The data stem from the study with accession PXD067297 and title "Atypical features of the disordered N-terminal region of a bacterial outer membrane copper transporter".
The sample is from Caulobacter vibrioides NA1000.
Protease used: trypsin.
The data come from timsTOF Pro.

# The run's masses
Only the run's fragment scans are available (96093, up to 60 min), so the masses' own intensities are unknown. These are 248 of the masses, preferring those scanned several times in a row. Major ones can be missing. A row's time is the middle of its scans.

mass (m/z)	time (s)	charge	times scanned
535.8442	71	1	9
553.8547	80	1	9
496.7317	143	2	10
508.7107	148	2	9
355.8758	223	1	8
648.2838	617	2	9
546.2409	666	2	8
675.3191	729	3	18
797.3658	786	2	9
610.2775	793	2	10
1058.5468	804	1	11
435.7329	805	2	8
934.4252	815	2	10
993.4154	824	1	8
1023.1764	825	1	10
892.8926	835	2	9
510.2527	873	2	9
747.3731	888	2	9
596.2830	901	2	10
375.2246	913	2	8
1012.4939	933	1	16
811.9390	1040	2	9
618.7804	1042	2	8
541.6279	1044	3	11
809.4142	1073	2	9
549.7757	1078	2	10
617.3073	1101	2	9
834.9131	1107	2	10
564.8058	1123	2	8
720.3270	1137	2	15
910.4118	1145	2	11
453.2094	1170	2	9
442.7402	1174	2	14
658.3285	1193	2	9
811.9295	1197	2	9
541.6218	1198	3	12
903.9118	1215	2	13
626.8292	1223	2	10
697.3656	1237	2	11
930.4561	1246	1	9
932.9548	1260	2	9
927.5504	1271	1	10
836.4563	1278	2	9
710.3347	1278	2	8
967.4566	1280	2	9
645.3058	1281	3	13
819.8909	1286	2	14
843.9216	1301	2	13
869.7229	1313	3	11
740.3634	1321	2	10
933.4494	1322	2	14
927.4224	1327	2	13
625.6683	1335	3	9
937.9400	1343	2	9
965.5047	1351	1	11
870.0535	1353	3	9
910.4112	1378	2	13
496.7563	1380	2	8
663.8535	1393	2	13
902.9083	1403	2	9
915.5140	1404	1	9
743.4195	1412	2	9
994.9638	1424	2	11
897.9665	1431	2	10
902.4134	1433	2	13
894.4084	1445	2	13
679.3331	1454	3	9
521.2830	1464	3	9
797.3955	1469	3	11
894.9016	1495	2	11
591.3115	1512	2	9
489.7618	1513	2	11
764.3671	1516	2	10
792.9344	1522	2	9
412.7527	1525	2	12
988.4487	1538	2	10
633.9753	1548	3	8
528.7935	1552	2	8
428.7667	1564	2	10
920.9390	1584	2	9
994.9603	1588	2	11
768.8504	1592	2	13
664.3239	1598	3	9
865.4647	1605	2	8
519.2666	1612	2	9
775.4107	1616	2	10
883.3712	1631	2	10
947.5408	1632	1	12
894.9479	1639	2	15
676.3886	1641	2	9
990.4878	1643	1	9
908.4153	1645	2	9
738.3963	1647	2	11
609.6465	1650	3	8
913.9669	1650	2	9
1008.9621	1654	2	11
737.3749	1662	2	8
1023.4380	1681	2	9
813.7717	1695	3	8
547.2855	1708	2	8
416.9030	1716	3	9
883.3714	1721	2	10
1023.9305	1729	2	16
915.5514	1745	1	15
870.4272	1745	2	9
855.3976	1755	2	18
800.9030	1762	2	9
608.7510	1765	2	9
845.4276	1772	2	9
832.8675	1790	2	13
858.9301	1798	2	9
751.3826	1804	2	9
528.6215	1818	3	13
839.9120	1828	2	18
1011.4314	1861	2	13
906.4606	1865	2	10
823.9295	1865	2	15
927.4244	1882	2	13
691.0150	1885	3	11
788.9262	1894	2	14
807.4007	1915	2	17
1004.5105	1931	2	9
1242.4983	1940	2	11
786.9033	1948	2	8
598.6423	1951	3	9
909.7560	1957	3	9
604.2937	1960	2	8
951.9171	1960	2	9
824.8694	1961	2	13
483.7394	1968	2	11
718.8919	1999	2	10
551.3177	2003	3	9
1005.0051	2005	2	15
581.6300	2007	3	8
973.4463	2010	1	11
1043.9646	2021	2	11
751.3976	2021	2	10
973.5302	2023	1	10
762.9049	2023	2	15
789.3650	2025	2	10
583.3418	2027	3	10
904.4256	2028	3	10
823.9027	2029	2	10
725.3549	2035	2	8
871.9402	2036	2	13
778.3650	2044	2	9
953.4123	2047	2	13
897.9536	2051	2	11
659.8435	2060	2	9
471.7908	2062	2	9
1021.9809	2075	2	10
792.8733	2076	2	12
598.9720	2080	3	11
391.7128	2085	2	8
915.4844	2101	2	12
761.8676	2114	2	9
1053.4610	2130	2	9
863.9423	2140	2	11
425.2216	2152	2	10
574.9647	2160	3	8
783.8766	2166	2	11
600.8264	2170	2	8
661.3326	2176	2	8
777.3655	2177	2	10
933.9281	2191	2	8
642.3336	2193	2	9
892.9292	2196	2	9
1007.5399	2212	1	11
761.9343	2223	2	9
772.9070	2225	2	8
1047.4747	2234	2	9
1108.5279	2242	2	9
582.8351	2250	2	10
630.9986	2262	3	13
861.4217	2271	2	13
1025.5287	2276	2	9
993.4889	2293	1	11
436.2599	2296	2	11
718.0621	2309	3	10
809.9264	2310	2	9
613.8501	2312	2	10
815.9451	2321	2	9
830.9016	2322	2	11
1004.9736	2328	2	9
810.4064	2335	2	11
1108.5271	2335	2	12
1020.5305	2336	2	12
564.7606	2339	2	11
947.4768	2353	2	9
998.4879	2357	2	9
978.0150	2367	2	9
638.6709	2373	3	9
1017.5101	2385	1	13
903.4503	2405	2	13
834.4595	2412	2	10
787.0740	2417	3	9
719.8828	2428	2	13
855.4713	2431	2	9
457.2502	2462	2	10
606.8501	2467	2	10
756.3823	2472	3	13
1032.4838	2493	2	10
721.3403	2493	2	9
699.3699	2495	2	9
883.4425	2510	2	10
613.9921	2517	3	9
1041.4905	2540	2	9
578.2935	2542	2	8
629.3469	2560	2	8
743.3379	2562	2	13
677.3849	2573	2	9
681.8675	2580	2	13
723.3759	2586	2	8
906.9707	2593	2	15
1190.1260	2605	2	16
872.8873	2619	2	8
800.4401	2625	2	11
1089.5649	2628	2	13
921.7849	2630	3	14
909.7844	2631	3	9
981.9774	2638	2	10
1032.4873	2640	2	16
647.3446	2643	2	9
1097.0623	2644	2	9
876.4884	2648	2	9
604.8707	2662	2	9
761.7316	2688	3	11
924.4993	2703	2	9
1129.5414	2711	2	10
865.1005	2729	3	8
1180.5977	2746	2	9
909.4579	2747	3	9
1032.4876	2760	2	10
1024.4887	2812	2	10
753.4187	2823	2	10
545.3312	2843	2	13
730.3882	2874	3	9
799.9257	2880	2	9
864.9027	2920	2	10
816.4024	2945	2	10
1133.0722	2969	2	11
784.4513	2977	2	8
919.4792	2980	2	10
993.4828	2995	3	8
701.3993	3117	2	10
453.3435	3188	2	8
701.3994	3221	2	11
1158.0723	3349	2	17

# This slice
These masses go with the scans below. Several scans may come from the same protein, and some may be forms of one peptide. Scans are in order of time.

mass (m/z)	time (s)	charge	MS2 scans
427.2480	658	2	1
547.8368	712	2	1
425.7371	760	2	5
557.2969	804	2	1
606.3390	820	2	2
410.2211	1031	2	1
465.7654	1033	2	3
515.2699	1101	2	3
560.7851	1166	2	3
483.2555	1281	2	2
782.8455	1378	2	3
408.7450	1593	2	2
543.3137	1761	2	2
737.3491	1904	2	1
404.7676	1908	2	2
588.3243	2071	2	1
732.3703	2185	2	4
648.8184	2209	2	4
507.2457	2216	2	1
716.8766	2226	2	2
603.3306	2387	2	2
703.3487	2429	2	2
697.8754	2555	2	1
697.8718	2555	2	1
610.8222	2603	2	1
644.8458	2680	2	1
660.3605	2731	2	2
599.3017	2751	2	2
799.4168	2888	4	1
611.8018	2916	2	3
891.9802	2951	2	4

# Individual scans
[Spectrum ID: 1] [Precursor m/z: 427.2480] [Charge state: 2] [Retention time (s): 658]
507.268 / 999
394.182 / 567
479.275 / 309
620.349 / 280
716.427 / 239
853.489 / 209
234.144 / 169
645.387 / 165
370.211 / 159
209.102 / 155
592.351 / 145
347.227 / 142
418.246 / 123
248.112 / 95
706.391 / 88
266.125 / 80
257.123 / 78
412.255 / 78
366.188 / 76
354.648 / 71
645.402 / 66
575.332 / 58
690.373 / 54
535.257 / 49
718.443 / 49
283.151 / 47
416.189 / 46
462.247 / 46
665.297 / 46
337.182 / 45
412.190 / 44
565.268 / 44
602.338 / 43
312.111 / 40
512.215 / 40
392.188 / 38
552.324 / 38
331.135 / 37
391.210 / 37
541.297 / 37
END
Marked peaks: 234.14 y2; 347.23 y3; 645.39 y6; 716.43 y7; 209.10 b2; 266.13 b3; 394.18 b4; 507.27 b5; 620.35 b6; 248.11 b3-H2O; 602.34 b6-H2O; 366.19 a4; 592.35 a6; 418.25 parent-H2O²⁺; 853.49 parent; 257.12 internal AGQ; 412.26 internal GQLI
Match: HAGQLISK (confidence 0.99)
Protein: Low-specificity L-threonine aldolase (CCNA_03190, A0A0H3CBP0)

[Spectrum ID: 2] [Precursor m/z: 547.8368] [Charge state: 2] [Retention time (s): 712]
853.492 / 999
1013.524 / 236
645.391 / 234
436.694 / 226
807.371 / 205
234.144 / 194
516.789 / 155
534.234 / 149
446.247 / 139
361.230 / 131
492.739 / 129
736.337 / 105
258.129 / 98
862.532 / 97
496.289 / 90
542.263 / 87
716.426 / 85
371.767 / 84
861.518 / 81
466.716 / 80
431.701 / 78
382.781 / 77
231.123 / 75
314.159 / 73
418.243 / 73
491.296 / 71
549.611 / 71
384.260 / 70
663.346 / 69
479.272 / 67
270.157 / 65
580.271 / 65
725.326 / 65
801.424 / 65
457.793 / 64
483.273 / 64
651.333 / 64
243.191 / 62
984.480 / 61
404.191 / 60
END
Against scan 1, this peptide measures about 241.18 Da heavier. Recurring here: scan 1's y2, y6 and y7. Shifted by that mass: that scan's b6 to 861.52 (b8 here).
Marked peaks: 234.14 y2; 645.39 y6; 716.43 y7; 853.49 y8; 491.30 y9²⁺; 861.52 b8; 418.24 y8-H2O²⁺; 361.23 b3-H2O
Match: LKHAGQLISK (confidence 0.99)
Protein: Low-specificity L-threonine aldolase (CCNA_03190, A0A0H3CBP0)

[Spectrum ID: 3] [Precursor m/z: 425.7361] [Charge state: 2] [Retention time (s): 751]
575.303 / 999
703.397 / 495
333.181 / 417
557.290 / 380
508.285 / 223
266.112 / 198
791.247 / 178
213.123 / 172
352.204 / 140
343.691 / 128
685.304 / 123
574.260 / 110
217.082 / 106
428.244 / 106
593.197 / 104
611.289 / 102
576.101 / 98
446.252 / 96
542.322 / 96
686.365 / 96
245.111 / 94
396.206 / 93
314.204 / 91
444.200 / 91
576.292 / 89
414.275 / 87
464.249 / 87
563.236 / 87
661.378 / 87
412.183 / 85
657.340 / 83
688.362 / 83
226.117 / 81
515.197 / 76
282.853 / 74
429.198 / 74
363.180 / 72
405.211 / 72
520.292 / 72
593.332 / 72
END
Marked peaks: 333.18 y3; 575.30 y5; 703.40 y6; 352.20 y6²⁺; 405.21 b3; 245.11 y2-NH3; 428.24 y4-H2O; 557.29 y5-H2O; 686.37 y6-NH3; 343.69 y6-NH3²⁺; 429.20 internal ELAD
Match: FKELADK (confidence 0.95)
Protein: 2-isopropylmalate synthase (leuA, B8H607)

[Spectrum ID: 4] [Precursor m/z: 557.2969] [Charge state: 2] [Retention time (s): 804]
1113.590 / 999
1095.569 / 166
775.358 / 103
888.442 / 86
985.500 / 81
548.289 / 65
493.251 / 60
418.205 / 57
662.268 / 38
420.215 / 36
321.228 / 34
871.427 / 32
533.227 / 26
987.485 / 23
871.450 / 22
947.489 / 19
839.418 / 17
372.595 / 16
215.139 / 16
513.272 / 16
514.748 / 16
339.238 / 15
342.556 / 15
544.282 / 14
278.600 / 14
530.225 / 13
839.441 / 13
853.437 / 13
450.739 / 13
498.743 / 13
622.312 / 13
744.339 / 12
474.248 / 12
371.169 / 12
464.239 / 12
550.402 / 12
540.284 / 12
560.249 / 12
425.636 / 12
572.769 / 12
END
Marked peaks: 418.21 y3; 533.23 y4; 662.27 y5; 775.36 y6; 888.44 y7; 985.50 y8; 493.25 y8²⁺; 339.24 b3; 321.23 b3-H2O; 548.29 parent-H2O²⁺; 1113.59 parent
Match: KPILEDQDR (confidence 0.99)
Protein: Acyl-acyl carrier protein synthetase (CCNA_01807, A0A0H3C7G6)

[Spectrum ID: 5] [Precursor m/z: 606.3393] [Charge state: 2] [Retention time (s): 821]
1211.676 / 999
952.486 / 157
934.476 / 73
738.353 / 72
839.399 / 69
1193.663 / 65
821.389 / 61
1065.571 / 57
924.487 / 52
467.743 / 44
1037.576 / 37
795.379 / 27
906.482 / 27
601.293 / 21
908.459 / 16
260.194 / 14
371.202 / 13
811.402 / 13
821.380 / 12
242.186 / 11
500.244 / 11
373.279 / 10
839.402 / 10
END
Marked peaks: 260.19 y2; 373.28 y3; 371.20 b3; 500.24 b4; 601.29 b5; 738.35 b6; 839.40 b7; 952.49 b8; 1065.57 b9; 242.19 y2-H2O; 821.39 b7-H2O; 934.48 b8-H2O; 467.74 b8-H2O²⁺; 811.40 a7; 924.49 a8; 1037.58 a9; 1211.68 parent
Match: VRDETHTLIK (confidence 0.99)
Protein: Acyl-acyl carrier protein synthetase (CCNA_01807, A0A0H3C7G6)

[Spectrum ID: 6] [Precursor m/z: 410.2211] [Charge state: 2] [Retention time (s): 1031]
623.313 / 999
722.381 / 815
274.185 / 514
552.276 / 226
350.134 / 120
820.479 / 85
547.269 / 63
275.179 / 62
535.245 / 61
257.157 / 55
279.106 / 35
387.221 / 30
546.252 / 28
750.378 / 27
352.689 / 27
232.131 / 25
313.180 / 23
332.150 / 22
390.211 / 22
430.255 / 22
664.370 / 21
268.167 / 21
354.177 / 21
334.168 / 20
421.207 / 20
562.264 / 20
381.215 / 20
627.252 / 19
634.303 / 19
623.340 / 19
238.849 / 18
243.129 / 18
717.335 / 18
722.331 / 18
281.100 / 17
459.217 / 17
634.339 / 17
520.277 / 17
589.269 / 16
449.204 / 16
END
Marked peaks: 274.19 y2; 552.28 y4; 623.31 y5; 722.38 y6; 268.17 b3; 546.25 b5; 257.16 y2-NH3; 535.25 y4-NH3; 352.69 y6-H2O²⁺; 350.13 internal AYD; 449.20 internal VAYD
Match: PVAYDVR (confidence 0.99)
Protein: Acyl-acyl carrier protein synthetase (CCNA_01807, A0A0H3C7G6)

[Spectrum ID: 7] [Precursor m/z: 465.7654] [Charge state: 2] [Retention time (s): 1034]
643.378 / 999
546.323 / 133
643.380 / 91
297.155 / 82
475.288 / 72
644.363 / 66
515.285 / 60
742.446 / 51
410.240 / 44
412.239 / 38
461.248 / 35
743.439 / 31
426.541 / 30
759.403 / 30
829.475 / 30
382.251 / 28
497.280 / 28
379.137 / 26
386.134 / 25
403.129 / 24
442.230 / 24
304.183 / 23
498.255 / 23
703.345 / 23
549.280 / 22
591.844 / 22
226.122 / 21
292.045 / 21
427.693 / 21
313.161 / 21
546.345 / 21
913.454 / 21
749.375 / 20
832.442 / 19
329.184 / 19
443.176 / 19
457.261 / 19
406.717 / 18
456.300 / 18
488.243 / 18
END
Marked peaks: 475.29 y5; 546.32 y6; 643.38 y7; 742.45 y8; 829.48 y9; 297.16 internal PAGA; 329.18 internal GAIS; 410.24 internal PAGAI
Match: TSVPAGAISK (confidence 0.99)
Protein: 2-isopropylmalate synthase (leuA, B8H607)

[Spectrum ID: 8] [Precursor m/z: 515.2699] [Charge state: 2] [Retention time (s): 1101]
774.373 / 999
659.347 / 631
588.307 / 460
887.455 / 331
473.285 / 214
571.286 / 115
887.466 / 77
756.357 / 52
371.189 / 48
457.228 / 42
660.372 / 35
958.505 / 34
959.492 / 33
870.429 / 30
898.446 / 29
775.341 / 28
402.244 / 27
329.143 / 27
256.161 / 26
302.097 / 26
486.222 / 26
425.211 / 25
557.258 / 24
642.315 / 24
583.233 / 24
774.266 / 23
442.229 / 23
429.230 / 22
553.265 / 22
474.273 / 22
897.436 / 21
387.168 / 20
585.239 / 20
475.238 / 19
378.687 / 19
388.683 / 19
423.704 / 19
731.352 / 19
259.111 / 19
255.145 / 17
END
Marked peaks: 402.24 y3; 473.29 y4; 588.31 y5; 659.35 y6; 774.37 y7; 887.46 y8; 958.51 y9; 256.16 b3; 371.19 b4; 442.23 b5; 557.26 b6; 756.36 b8; 571.29 y5-NH3; 642.32 y6-NH3; 378.69 y7-H2O²⁺; 870.43 y8-NH3; 302.10 internal DAD
Match: AALDADAQVR (confidence 0.99)
Protein: Low-specificity L-threonine aldolase (CCNA_03190, A0A0H3CBP0)

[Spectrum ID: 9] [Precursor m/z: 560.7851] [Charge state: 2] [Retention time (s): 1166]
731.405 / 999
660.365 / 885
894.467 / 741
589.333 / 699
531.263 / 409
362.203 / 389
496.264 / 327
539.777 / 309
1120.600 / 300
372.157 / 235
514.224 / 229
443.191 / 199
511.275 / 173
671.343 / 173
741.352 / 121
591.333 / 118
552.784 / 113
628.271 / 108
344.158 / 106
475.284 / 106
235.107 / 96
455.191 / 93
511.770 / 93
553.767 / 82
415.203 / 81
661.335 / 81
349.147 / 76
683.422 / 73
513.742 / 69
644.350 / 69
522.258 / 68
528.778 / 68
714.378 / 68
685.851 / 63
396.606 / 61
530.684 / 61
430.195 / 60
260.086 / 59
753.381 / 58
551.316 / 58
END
Marked peaks: 362.20 y4; 475.28 y5; 589.33 y6; 660.37 y7; 731.41 y8; 894.47 y9; 496.26 y10²⁺; 714.38 y8-NH3; 372.16 b3-H2O; 443.19 b4-H2O; 514.22 b5-H2O; 628.27 b6-H2O; 741.35 b7-H2O; 235.11 internal YA
Match: EPYAANIAGSK (confidence 0.99)
Protein: Glutathionylspermidine synthase family (CCNA_02446, A0A0H3CAN6)

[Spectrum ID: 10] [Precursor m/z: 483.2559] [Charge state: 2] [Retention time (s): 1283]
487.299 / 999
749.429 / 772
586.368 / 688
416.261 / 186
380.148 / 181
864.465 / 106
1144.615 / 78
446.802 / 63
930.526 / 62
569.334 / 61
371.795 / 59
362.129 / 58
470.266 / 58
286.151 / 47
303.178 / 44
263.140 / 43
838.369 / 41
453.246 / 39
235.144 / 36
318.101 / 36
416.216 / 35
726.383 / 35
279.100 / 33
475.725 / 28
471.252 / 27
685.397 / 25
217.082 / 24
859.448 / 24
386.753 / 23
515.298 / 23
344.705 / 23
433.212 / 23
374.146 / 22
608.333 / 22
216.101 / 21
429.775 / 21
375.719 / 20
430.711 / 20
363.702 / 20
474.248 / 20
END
Marked peaks: 303.18 y2; 416.26 y3; 487.30 y4; 586.37 y5; 749.43 y6; 864.47 y7; 217.08 b2; 380.15 b3; 286.15 y2-NH3; 470.27 y4-NH3; 569.33 y5-NH3; 474.25 parent-H2O²⁺; 235.14 internal YV-CO; 263.14 internal YV; 279.10 internal DY
Match: TDYVAIQR (confidence 0.99)
Protein: Acyl-acyl carrier protein synthetase (CCNA_01807, A0A0H3C7G6)

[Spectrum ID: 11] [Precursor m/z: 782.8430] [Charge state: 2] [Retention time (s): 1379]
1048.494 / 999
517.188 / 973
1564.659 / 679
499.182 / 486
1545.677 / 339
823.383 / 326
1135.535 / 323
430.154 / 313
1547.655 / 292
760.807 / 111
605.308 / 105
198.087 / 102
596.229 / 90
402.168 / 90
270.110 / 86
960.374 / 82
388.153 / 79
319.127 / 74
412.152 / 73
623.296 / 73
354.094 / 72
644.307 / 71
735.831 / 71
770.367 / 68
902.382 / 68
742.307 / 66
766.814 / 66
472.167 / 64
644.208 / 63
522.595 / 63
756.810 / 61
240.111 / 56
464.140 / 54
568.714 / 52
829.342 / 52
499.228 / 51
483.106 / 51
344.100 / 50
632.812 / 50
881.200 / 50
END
Marked peaks: 605.31 y5; 823.38 y7; 1048.49 y10; 1135.54 y11; 430.15 b4; 517.19 b5; 742.31 b8; 829.34 b9; 960.37 b10; 623.30 y12-H2O²⁺; 412.15 b4-H2O; 499.18 b5-H2O; 596.23 b6-H2O
Match: DGEQSPGASMSLEEK (confidence 0.90)
Protein: 2-isopropylmalate synthase (leuA, B8H607)

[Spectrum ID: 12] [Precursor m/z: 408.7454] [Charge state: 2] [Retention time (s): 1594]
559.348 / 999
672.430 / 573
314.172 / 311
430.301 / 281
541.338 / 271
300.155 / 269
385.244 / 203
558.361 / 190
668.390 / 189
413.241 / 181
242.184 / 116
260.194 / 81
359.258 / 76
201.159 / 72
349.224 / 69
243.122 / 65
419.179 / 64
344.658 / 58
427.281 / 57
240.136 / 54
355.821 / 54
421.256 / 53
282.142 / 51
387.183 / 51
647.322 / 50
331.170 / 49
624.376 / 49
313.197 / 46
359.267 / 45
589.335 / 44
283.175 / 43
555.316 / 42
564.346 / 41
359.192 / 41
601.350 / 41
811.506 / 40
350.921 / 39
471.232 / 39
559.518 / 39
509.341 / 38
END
Marked peaks: 260.19 y2; 359.27 y3; 430.30 y4; 559.35 y5; 672.43 y6; 387.18 b4; 242.18 y2-H2O; 541.34 y5-H2O; 240.14 b3-H2O; 359.19 a4; 282.14 internal EAV-H2O; 300.16 internal EAV; 314.17 internal LEA; 413.24 internal LEAV
Match: GSLEAVIK (confidence 0.99)
Protein: Superoxide dismutase (CCNA_03672, A0A0H3CDZ7)

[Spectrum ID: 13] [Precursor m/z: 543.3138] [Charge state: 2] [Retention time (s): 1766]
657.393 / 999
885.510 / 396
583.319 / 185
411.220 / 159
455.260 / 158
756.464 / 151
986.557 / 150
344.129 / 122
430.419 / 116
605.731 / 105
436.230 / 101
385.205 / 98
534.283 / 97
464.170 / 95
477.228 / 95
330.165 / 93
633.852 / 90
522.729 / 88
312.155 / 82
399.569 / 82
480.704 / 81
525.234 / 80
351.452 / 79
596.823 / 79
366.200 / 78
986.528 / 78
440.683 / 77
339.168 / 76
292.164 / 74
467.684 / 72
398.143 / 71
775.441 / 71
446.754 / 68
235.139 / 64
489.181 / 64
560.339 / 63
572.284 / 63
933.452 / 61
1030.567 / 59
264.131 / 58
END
Marked peaks: 560.34 y6; 657.39 y7; 756.46 y8; 885.51 y9; 986.56 y10; 330.17 b3; 312.16 b3-H2O; 411.22 b4-H2O
Match: VTEVPVLGSGK (confidence 0.99)
Protein: Acyl-acyl carrier protein synthetase (CCNA_01807, A0A0H3C7G6)

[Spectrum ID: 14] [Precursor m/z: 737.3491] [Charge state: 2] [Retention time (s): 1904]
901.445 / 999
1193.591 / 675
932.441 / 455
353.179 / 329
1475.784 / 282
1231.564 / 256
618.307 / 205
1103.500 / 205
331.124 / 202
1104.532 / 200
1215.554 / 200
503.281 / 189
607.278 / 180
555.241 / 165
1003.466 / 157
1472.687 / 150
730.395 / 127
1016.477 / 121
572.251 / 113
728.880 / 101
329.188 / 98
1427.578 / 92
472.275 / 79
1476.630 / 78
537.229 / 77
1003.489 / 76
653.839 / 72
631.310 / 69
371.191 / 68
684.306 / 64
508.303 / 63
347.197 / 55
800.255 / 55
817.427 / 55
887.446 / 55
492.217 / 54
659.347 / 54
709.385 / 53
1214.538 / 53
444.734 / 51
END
Marked peaks: 347.20 y3; 503.28 y5; 618.31 y6; 901.45 y8; 1016.48 y9; 1103.50 y10; 1231.56 y11; 329.19 y3-H2O; 1214.54 y11-NH3; 607.28 y11-H2O²⁺; 353.18 b3-NH3; 555.24 b5-NH3; 331.12 internal QSD; 684.31 internal PWDGVE
Match: QLQSDPWDGVEAK at M+1 (confidence 0.90)
Protein: 30S ribosomal protein S1 (CCNA_03702, A0A0H3CCW5)

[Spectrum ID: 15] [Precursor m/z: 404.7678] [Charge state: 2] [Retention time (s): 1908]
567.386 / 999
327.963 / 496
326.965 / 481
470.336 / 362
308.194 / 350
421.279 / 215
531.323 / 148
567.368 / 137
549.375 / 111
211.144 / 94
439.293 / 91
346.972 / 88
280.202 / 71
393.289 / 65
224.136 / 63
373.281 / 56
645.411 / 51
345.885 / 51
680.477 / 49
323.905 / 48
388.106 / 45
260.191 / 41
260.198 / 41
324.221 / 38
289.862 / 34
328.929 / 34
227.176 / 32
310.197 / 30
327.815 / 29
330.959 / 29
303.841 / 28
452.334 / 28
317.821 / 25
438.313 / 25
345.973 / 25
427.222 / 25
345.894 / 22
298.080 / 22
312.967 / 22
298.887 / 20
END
Marked peaks: 260.20 y2; 373.28 y3; 470.34 y4; 567.39 y5; 680.48 y6; 224.14 b2-H2O; 531.32 b5-H2O
Match: QIPPLIK (confidence 0.95)
Protein: Acyl-acyl carrier protein synthetase (CCNA_01807, A0A0H3C7G6)

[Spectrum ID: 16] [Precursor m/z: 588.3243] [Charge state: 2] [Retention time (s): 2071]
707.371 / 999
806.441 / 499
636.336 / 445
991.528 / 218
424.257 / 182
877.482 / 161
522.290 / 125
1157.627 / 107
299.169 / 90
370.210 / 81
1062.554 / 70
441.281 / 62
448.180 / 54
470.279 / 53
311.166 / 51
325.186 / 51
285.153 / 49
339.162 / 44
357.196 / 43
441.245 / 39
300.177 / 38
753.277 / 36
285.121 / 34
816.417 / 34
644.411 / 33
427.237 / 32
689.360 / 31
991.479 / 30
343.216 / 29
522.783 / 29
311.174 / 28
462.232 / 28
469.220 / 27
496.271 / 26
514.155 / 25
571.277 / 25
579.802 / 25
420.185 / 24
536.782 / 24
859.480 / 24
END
Marked peaks: 522.29 y4; 636.34 y6; 707.37 y7; 806.44 y8; 877.48 y9; 991.53 y10; 496.27 y10²⁺; 1062.55 y11; 299.17 b3; 370.21 b4; 689.36 y7-H2O; 859.48 y9-H2O; 522.78 y11-H2O²⁺; 579.80 parent-NH3²⁺; 285.15 internal NAV
Match: LANAVAGGFDLK (confidence 0.99)
Protein: Low-specificity L-threonine aldolase (CCNA_03190, A0A0H3CBP0)

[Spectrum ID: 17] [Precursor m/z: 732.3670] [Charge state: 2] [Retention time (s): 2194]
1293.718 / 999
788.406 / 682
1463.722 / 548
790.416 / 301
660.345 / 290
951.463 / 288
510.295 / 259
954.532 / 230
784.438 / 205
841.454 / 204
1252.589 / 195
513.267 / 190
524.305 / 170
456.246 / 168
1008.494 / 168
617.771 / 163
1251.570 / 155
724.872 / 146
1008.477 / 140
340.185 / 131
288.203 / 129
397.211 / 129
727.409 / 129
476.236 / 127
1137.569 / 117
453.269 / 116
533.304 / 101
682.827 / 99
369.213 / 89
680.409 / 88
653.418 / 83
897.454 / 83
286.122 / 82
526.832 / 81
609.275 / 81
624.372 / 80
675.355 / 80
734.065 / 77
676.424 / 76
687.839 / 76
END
Marked peaks: 288.20 y2; 660.35 y5; 788.41 y7; 951.46 y8; 476.24 y8²⁺; 1008.49 y9; 1251.57 y11; 682.83 y12²⁺; 456.25 b4; 513.27 b5; 617.77 y11-NH3²⁺; 1463.72 parent
Match: VLDQGYGAEGWIR (confidence 0.99)
Protein: Glutathionylspermidine synthase family (CCNA_02446, A0A0H3CAN6)
Another precursor seems to contribute: VAPEILGGPAPSSLR, charge 2, m/z 732.41; its peaks: 397.21 b4; 510.30 b5; 727.41 y7; 841.45 y9; 954.53 y10; 1293.72 y13

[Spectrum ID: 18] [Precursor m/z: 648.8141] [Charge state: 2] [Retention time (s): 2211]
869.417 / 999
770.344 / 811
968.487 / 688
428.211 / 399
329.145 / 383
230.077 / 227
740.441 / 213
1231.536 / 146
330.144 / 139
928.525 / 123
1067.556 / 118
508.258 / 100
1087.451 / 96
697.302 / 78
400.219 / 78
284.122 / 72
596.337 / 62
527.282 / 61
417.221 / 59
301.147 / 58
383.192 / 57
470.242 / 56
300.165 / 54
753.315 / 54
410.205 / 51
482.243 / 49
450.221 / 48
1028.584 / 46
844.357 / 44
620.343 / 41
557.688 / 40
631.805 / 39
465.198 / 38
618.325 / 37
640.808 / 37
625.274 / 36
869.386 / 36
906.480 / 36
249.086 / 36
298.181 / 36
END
Marked peaks: 508.26 y4; 770.34 y6; 869.42 y7; 968.49 y8; 1067.56 y9; 230.08 b2; 329.15 b3; 428.21 b4; 527.28 b5; 753.32 y6-NH3; 410.21 b4-H2O; 301.15 a3; 400.22 a4; 465.20 internal FDTT
Match: DNVVVFDTTMR (confidence 0.99)
Protein: 2-isopropylmalate synthase (leuA, B8H607)

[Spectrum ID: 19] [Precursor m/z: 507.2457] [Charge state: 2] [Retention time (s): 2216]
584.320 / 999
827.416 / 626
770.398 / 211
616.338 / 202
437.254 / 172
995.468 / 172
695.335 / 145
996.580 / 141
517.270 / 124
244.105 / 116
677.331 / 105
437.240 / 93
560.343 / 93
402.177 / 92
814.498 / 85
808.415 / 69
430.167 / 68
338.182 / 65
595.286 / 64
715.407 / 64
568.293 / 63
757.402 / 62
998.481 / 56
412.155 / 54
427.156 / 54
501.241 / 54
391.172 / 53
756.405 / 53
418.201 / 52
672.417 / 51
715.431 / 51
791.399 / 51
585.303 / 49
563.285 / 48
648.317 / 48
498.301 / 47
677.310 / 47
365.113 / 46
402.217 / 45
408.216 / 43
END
Marked peaks: 338.18 y2; 437.25 y3; 584.32 y4; 770.40 y5; 827.42 y6; 430.17 b4; 412.16 b4-H2O; 402.18 a4
Match: GEGWFVYR (confidence 0.99)
Protein: Low-specificity L-threonine aldolase (CCNA_03190, A0A0H3CBP0)

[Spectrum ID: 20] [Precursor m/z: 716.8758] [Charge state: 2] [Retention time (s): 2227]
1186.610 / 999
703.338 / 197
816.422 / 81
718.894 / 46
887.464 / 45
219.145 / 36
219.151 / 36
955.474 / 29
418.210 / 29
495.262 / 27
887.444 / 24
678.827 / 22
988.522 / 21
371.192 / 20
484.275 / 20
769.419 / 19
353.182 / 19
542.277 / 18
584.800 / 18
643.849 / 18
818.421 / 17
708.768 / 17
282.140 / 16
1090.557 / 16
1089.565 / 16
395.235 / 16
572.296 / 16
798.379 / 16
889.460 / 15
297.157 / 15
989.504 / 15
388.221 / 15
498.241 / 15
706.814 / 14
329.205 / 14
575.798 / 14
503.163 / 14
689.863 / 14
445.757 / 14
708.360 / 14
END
Marked peaks: 418.21 y4; 703.34 y7; 816.42 y8; 887.46 y9; 988.52 y10; 1089.57 y11; 1186.61 y12; 584.80 y12-H2O²⁺; 769.42 b8-H2O; 219.15 a2; 708.36 parent-NH3²⁺; 371.19 internal PTTA
Match: FVPTTAIGLDADGR (confidence 0.99)
Protein: Glutathionylspermidine synthase family (CCNA_02446, A0A0H3CAN6)

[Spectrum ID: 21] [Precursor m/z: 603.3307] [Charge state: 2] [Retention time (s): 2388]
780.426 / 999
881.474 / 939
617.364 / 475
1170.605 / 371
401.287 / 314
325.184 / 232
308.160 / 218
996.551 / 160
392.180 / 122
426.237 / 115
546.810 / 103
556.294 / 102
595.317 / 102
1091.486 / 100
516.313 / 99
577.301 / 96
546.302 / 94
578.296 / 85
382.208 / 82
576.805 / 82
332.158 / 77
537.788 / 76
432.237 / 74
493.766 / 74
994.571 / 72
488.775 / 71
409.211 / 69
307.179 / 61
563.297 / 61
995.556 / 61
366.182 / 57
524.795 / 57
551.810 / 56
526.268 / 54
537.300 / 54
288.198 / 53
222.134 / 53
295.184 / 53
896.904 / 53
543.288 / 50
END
Marked peaks: 288.20 y2; 401.29 y3; 516.31 y4; 617.36 y5; 780.43 y6; 881.47 y7; 994.57 y8; 546.30 y9²⁺; 325.18 b3; 426.24 b4; 382.21 y6-NH3²⁺; 432.24 y7-H2O²⁺; 488.78 y8-H2O²⁺; 537.30 y9-H2O²⁺; 537.79 y9-NH3²⁺; 307.18 b3-H2O; 308.16 b3-NH3; 409.21 b4-NH3
Match: NPLTYTDLIR (confidence 0.99)
Protein: Acyl-acyl carrier protein synthetase (CCNA_01807, A0A0H3C7G6)

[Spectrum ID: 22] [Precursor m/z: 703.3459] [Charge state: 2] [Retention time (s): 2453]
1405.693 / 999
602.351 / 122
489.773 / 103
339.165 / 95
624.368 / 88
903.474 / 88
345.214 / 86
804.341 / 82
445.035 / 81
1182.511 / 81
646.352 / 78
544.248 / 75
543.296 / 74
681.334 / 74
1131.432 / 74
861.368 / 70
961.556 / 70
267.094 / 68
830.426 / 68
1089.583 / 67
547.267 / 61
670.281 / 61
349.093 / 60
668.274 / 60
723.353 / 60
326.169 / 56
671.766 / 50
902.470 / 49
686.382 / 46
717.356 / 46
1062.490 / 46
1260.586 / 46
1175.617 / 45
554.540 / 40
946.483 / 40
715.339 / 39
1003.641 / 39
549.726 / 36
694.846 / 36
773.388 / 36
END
Marked peaks: 345.21 y3; 602.35 y6; 804.34 b6; 861.37 b7; 1405.69 parent
Match: HAFFWDGLSPTK (confidence 0.70) or none of these (confidence 0.30)
Protein: Superoxide dismutase (CCNA_03672, A0A0H3CDZ7), if the peptide is right

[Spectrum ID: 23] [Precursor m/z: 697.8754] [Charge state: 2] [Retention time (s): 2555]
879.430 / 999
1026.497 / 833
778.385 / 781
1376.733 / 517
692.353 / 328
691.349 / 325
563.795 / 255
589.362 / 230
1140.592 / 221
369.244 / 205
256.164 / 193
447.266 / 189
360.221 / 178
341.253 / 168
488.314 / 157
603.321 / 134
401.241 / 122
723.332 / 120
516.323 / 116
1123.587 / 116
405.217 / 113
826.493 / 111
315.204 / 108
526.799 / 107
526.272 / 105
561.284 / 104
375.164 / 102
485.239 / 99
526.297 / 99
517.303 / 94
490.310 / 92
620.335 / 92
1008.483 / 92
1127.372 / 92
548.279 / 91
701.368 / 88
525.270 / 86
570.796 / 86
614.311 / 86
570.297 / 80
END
Marked peaks: 691.35 y7; 778.39 y8; 879.43 y9; 1026.50 y10; 570.30 y11²⁺; 256.16 b3; 369.24 b4; 516.32 b5; 1123.59 b12; 1008.48 y10-H2O; 561.28 y11-H2O²⁺; 341.25 a4; 570.80 y11²⁺ isotope
Match: GVVLFTSGSFGAPR (confidence 0.90)
Protein: Acyl-acyl carrier protein synthetase (CCNA_01807, A0A0H3C7G6)

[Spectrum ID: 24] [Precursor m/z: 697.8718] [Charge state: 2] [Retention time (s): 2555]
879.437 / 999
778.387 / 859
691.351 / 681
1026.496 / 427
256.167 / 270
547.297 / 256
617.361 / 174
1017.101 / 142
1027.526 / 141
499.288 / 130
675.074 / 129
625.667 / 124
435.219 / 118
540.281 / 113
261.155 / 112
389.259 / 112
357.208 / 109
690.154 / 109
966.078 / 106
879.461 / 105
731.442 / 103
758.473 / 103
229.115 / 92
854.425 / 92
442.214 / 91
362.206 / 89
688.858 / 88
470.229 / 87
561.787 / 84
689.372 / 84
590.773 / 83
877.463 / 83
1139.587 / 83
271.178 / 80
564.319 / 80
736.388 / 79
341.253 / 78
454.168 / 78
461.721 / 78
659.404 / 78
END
Same precursor as scan 23 and at about the same time. Shared peaks include scan 23's b3, y7, y8, y9 and y10.
Marked peaks: 547.30 y5; 691.35 y7; 778.39 y8; 879.44 y9; 1026.50 y10; 1139.59 y11; 256.17 b3; 617.36 b6; 561.79 y11-NH3²⁺; 688.86 parent-H2O²⁺; 689.37 parent-NH3²⁺; 362.21 internal LFT
Match: GVVLFTSGSFGAPR (confidence 0.90)
Protein: Acyl-acyl carrier protein synthetase (CCNA_01807, A0A0H3C7G6)

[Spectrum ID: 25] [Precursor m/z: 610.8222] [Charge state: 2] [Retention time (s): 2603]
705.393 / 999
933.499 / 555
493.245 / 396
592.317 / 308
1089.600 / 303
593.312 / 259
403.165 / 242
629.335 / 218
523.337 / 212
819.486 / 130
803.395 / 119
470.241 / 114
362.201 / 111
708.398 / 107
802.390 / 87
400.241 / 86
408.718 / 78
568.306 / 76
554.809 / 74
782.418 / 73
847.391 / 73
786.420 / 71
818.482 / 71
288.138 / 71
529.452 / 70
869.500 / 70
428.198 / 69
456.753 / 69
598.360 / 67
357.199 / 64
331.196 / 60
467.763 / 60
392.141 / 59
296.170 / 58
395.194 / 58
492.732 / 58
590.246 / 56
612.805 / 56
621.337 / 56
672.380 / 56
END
Marked peaks: 362.20 y4; 493.25 y5; 592.32 y6; 705.39 y7; 818.48 y8; 933.50 y9; 1089.60 y11; 288.14 b3; 403.17 b4; 629.34 b6
Match: MGVDILVMGGTK (confidence 0.99)
Protein: Low-specificity L-threonine aldolase (CCNA_03190, A0A0H3CBP0)

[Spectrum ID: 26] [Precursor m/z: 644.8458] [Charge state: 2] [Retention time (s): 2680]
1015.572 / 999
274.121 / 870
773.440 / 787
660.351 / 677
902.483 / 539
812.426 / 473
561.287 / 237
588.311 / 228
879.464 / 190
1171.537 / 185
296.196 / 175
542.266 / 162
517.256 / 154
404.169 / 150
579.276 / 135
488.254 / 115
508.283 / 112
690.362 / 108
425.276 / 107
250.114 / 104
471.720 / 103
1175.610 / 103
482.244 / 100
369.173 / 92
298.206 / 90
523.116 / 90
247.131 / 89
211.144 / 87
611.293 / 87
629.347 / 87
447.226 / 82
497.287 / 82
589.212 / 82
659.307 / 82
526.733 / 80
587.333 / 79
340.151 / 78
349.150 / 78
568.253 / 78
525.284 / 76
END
Marked peaks: 561.29 y5; 660.35 y6; 773.44 y7; 902.48 y8; 1015.57 y9; 508.28 y9²⁺; 1175.61 y10; 588.31 y10²⁺; 274.12 b2
Match: LC[Carbamidomethyl]LELVEDAVK (confidence 0.99)
Protein: Glutathionylspermidine synthase family (CCNA_02446, A0A0H3CAN6)

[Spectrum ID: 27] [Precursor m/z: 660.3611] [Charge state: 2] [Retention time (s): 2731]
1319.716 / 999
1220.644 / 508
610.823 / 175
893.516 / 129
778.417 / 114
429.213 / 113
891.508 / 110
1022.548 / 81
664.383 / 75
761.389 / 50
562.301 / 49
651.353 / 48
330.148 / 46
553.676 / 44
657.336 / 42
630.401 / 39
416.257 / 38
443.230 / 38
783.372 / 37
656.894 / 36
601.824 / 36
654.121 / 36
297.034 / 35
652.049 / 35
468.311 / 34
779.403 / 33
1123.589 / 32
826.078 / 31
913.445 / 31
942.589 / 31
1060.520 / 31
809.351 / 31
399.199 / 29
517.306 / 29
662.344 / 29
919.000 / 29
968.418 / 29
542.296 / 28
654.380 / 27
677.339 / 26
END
Marked peaks: 416.26 y4; 517.31 y5; 664.38 y6; 778.42 y7; 891.51 y8; 1022.55 y9; 1123.59 y10; 562.30 y10²⁺; 1220.64 y11; 610.82 y11²⁺; 429.21 b4; 542.30 b5; 761.39 y7-NH3; 601.82 y11-H2O²⁺; 651.35 parent-H2O²⁺; 1319.72 parent; 330.15 internal PTM; 443.23 internal PTML
Match: VPTMLNFTAGIR (confidence 0.99)
Protein: Acyl-acyl carrier protein synthetase (CCNA_01807, A0A0H3C7G6)

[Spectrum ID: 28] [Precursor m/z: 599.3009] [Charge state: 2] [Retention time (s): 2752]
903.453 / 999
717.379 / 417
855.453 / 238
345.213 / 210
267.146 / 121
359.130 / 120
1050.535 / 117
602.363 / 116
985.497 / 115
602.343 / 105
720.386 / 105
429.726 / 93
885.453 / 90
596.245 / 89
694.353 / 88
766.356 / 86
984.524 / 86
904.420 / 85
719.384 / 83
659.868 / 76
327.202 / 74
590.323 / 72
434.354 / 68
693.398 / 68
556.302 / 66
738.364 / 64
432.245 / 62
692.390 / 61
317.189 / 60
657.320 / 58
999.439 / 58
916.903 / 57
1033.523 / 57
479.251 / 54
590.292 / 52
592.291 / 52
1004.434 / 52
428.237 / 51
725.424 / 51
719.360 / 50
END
Marked peaks: 345.21 y3; 432.25 y4; 602.34 y6; 717.38 y7; 903.45 y8; 1050.54 y9; 596.25 b4; 766.36 b6; 327.20 y3-H2O; 885.45 y8-H2O; 267.15 a2; 738.36 a6; 590.29 parent-H2O²⁺
Match: FFWDGLSPTK (confidence 0.99)
Protein: Superoxide dismutase (CCNA_03672, A0A0H3CDZ7)

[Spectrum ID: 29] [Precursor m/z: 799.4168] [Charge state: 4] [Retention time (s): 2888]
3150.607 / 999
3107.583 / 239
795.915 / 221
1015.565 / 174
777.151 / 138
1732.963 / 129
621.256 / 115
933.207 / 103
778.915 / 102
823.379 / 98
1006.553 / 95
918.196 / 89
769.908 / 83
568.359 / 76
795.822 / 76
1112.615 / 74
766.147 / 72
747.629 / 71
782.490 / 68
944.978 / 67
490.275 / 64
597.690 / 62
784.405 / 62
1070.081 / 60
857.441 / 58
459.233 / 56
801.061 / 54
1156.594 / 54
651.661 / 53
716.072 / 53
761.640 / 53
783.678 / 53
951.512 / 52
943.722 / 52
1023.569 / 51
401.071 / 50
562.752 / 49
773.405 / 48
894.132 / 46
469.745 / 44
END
Marked peaks: none
Match: unidentified

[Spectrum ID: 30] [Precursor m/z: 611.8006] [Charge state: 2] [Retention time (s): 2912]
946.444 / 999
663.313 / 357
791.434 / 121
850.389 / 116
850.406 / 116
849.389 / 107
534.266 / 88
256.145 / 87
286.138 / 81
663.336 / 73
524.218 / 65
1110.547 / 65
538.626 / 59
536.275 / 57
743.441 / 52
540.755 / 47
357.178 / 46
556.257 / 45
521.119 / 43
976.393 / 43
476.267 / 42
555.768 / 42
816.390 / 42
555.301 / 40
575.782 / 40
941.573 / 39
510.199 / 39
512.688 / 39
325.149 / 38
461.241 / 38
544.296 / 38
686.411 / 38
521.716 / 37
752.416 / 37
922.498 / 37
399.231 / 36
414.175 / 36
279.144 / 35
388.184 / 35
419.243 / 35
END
Marked peaks: 419.24 y3; 534.27 y4; 663.31 y5; 849.39 y6; 946.44 y7; 850.39 y6 isotope
Match: LYPWEDMLR (confidence 0.99)
Protein: Glutathionylspermidine synthase family (CCNA_02446, A0A0H3CAN6)

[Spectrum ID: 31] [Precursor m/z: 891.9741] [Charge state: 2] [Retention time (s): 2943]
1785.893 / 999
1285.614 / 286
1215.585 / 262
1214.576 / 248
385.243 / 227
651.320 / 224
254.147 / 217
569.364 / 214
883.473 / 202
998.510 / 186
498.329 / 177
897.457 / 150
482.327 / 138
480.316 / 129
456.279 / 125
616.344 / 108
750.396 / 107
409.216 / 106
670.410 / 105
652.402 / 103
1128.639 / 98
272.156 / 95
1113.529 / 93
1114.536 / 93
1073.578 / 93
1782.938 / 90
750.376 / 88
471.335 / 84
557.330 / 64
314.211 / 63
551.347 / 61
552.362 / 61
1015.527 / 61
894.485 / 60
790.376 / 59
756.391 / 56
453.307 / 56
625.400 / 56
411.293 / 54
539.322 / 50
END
Marked peaks: 409.22 y3; 651.32 y5; 750.40 y6; 897.46 y7; 998.51 y8; 1113.53 y9; 1214.58 y10; 1285.61 y11; 756.39 y13²⁺; 272.16 b3; 385.24 b4; 498.33 b5; 569.36 b6; 670.41 b7; 254.15 b3-H2O; 480.32 b5-H2O; 551.35 b6-H2O; 652.40 b7-H2O; 1782.94 parent; 411.29 internal ILLA; 1114.54 y9 isotope; 1215.59 y10 isotope
Match: ASILLATDTFVNQYAR (confidence 0.99)
Protein: Acyl-acyl carrier protein synthetase (CCNA_01807, A0A0H3C7G6)

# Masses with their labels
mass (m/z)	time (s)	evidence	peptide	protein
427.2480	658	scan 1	HAGQLISK	Low-specificity L-threonine aldolase (A0A0H3CBP0)
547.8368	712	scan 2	LKHAGQLISK	Low-specificity L-threonine aldolase (A0A0H3CBP0)
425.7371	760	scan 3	FKELADK	leuA
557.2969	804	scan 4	KPILEDQDR	Acyl-acyl carrier protein synthetase (A0A0H3C7G6)
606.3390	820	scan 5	VRDETHTLIK	Acyl-acyl carrier protein synthetase (A0A0H3C7G6)
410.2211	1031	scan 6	PVAYDVR	Acyl-acyl carrier protein synthetase (A0A0H3C7G6)
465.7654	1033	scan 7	TSVPAGAISK	leuA
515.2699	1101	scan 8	AALDADAQVR	Low-specificity L-threonine aldolase (A0A0H3CBP0)
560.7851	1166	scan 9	EPYAANIAGSK	Glutathionylspermidine synthase family (A0A0H3CAN6)
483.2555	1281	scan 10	TDYVAIQR	Acyl-acyl carrier protein synthetase (A0A0H3C7G6)
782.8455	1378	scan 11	DGEQSPGASMSLEEK	leuA
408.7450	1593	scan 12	GSLEAVIK	Superoxide dismutase (A0A0H3CDZ7)
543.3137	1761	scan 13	VTEVPVLGSGK	Acyl-acyl carrier protein synthetase (A0A0H3C7G6)
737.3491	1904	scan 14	QLQSDPWDGVEAK at M+1	30S ribosomal protein S1 (A0A0H3CCW5)
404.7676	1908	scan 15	QIPPLIK	Acyl-acyl carrier protein synthetase (A0A0H3C7G6)
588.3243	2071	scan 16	LANAVAGGFDLK	Low-specificity L-threonine aldolase (A0A0H3CBP0)
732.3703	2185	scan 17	VLDQGYGAEGWIR	Glutathionylspermidine synthase family (A0A0H3CAN6)
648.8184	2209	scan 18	DNVVVFDTTMR	leuA
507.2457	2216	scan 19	GEGWFVYR	Low-specificity L-threonine aldolase (A0A0H3CBP0)
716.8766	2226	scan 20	FVPTTAIGLDADGR	Glutathionylspermidine synthase family (A0A0H3CAN6)
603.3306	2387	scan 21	NPLTYTDLIR	Acyl-acyl carrier protein synthetase (A0A0H3C7G6)
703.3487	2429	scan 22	HAFFWDGLSPTK (uncertain)	Superoxide dismutase (A0A0H3CDZ7), if the peptide is right
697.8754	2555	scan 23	GVVLFTSGSFGAPR	Acyl-acyl carrier protein synthetase (A0A0H3C7G6)
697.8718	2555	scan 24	GVVLFTSGSFGAPR	Acyl-acyl carrier protein synthetase (A0A0H3C7G6)
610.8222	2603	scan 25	MGVDILVMGGTK	Low-specificity L-threonine aldolase (A0A0H3CBP0)
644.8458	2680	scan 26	LC[Carbamidomethyl]LELVEDAVK	Glutathionylspermidine synthase family (A0A0H3CAN6)
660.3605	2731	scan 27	VPTMLNFTAGIR	Acyl-acyl carrier protein synthetase (A0A0H3C7G6)
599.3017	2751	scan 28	FFWDGLSPTK	Superoxide dismutase (A0A0H3CDZ7)
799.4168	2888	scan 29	unlabelled	-
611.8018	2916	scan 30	LYPWEDMLR	Glutathionylspermidine synthase family (A0A0H3CAN6)
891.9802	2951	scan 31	ASILLATDTFVNQYAR	Acyl-acyl carrier protein synthetase (A0A0H3C7G6)

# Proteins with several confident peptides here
- Scans 1, 2, 8, 16, 19 and 25: 6 peptides of Low-specificity L-threonine aldolase (CCNA_03190, A0A0H3CBP0). These scans cover residues 53-62, 181-192, 197-208, 232-241 and 307-314 of its 344 residues.
- Scans 3, 7, 11 and 18: 4 peptides of 2-isopropylmalate synthase (leuA, B8H607). These scans cover residues 2-11, 13-38 and 370-376 of its 524 residues.
- Scans 4, 5, 6, 10, 13, 15, 21, 23, 24, 27 and 31: 10 peptides of Acyl-acyl carrier protein synthetase (CCNA_01807, A0A0H3C7G6). These scans cover residues 2-8, 29-47, 89-100, 177-190, 255-261, 265-280, 300-309 and 490-508 of its 517 residues.
- Scans 9, 17, 20, 26 and 30: 5 peptides of Glutathionylspermidine synthase family (CCNA_02446, A0A0H3CAN6). These scans cover residues 59-69, 204-217, 232-251 and 324-336 of its 387 residues.
- Scans 12 and 28: 2 peptides of Superoxide dismutase (CCNA_03672, A0A0H3CDZ7). These scans cover residues 49-56 and 75-84 of its 206 residues. Scan 22 may belong here too.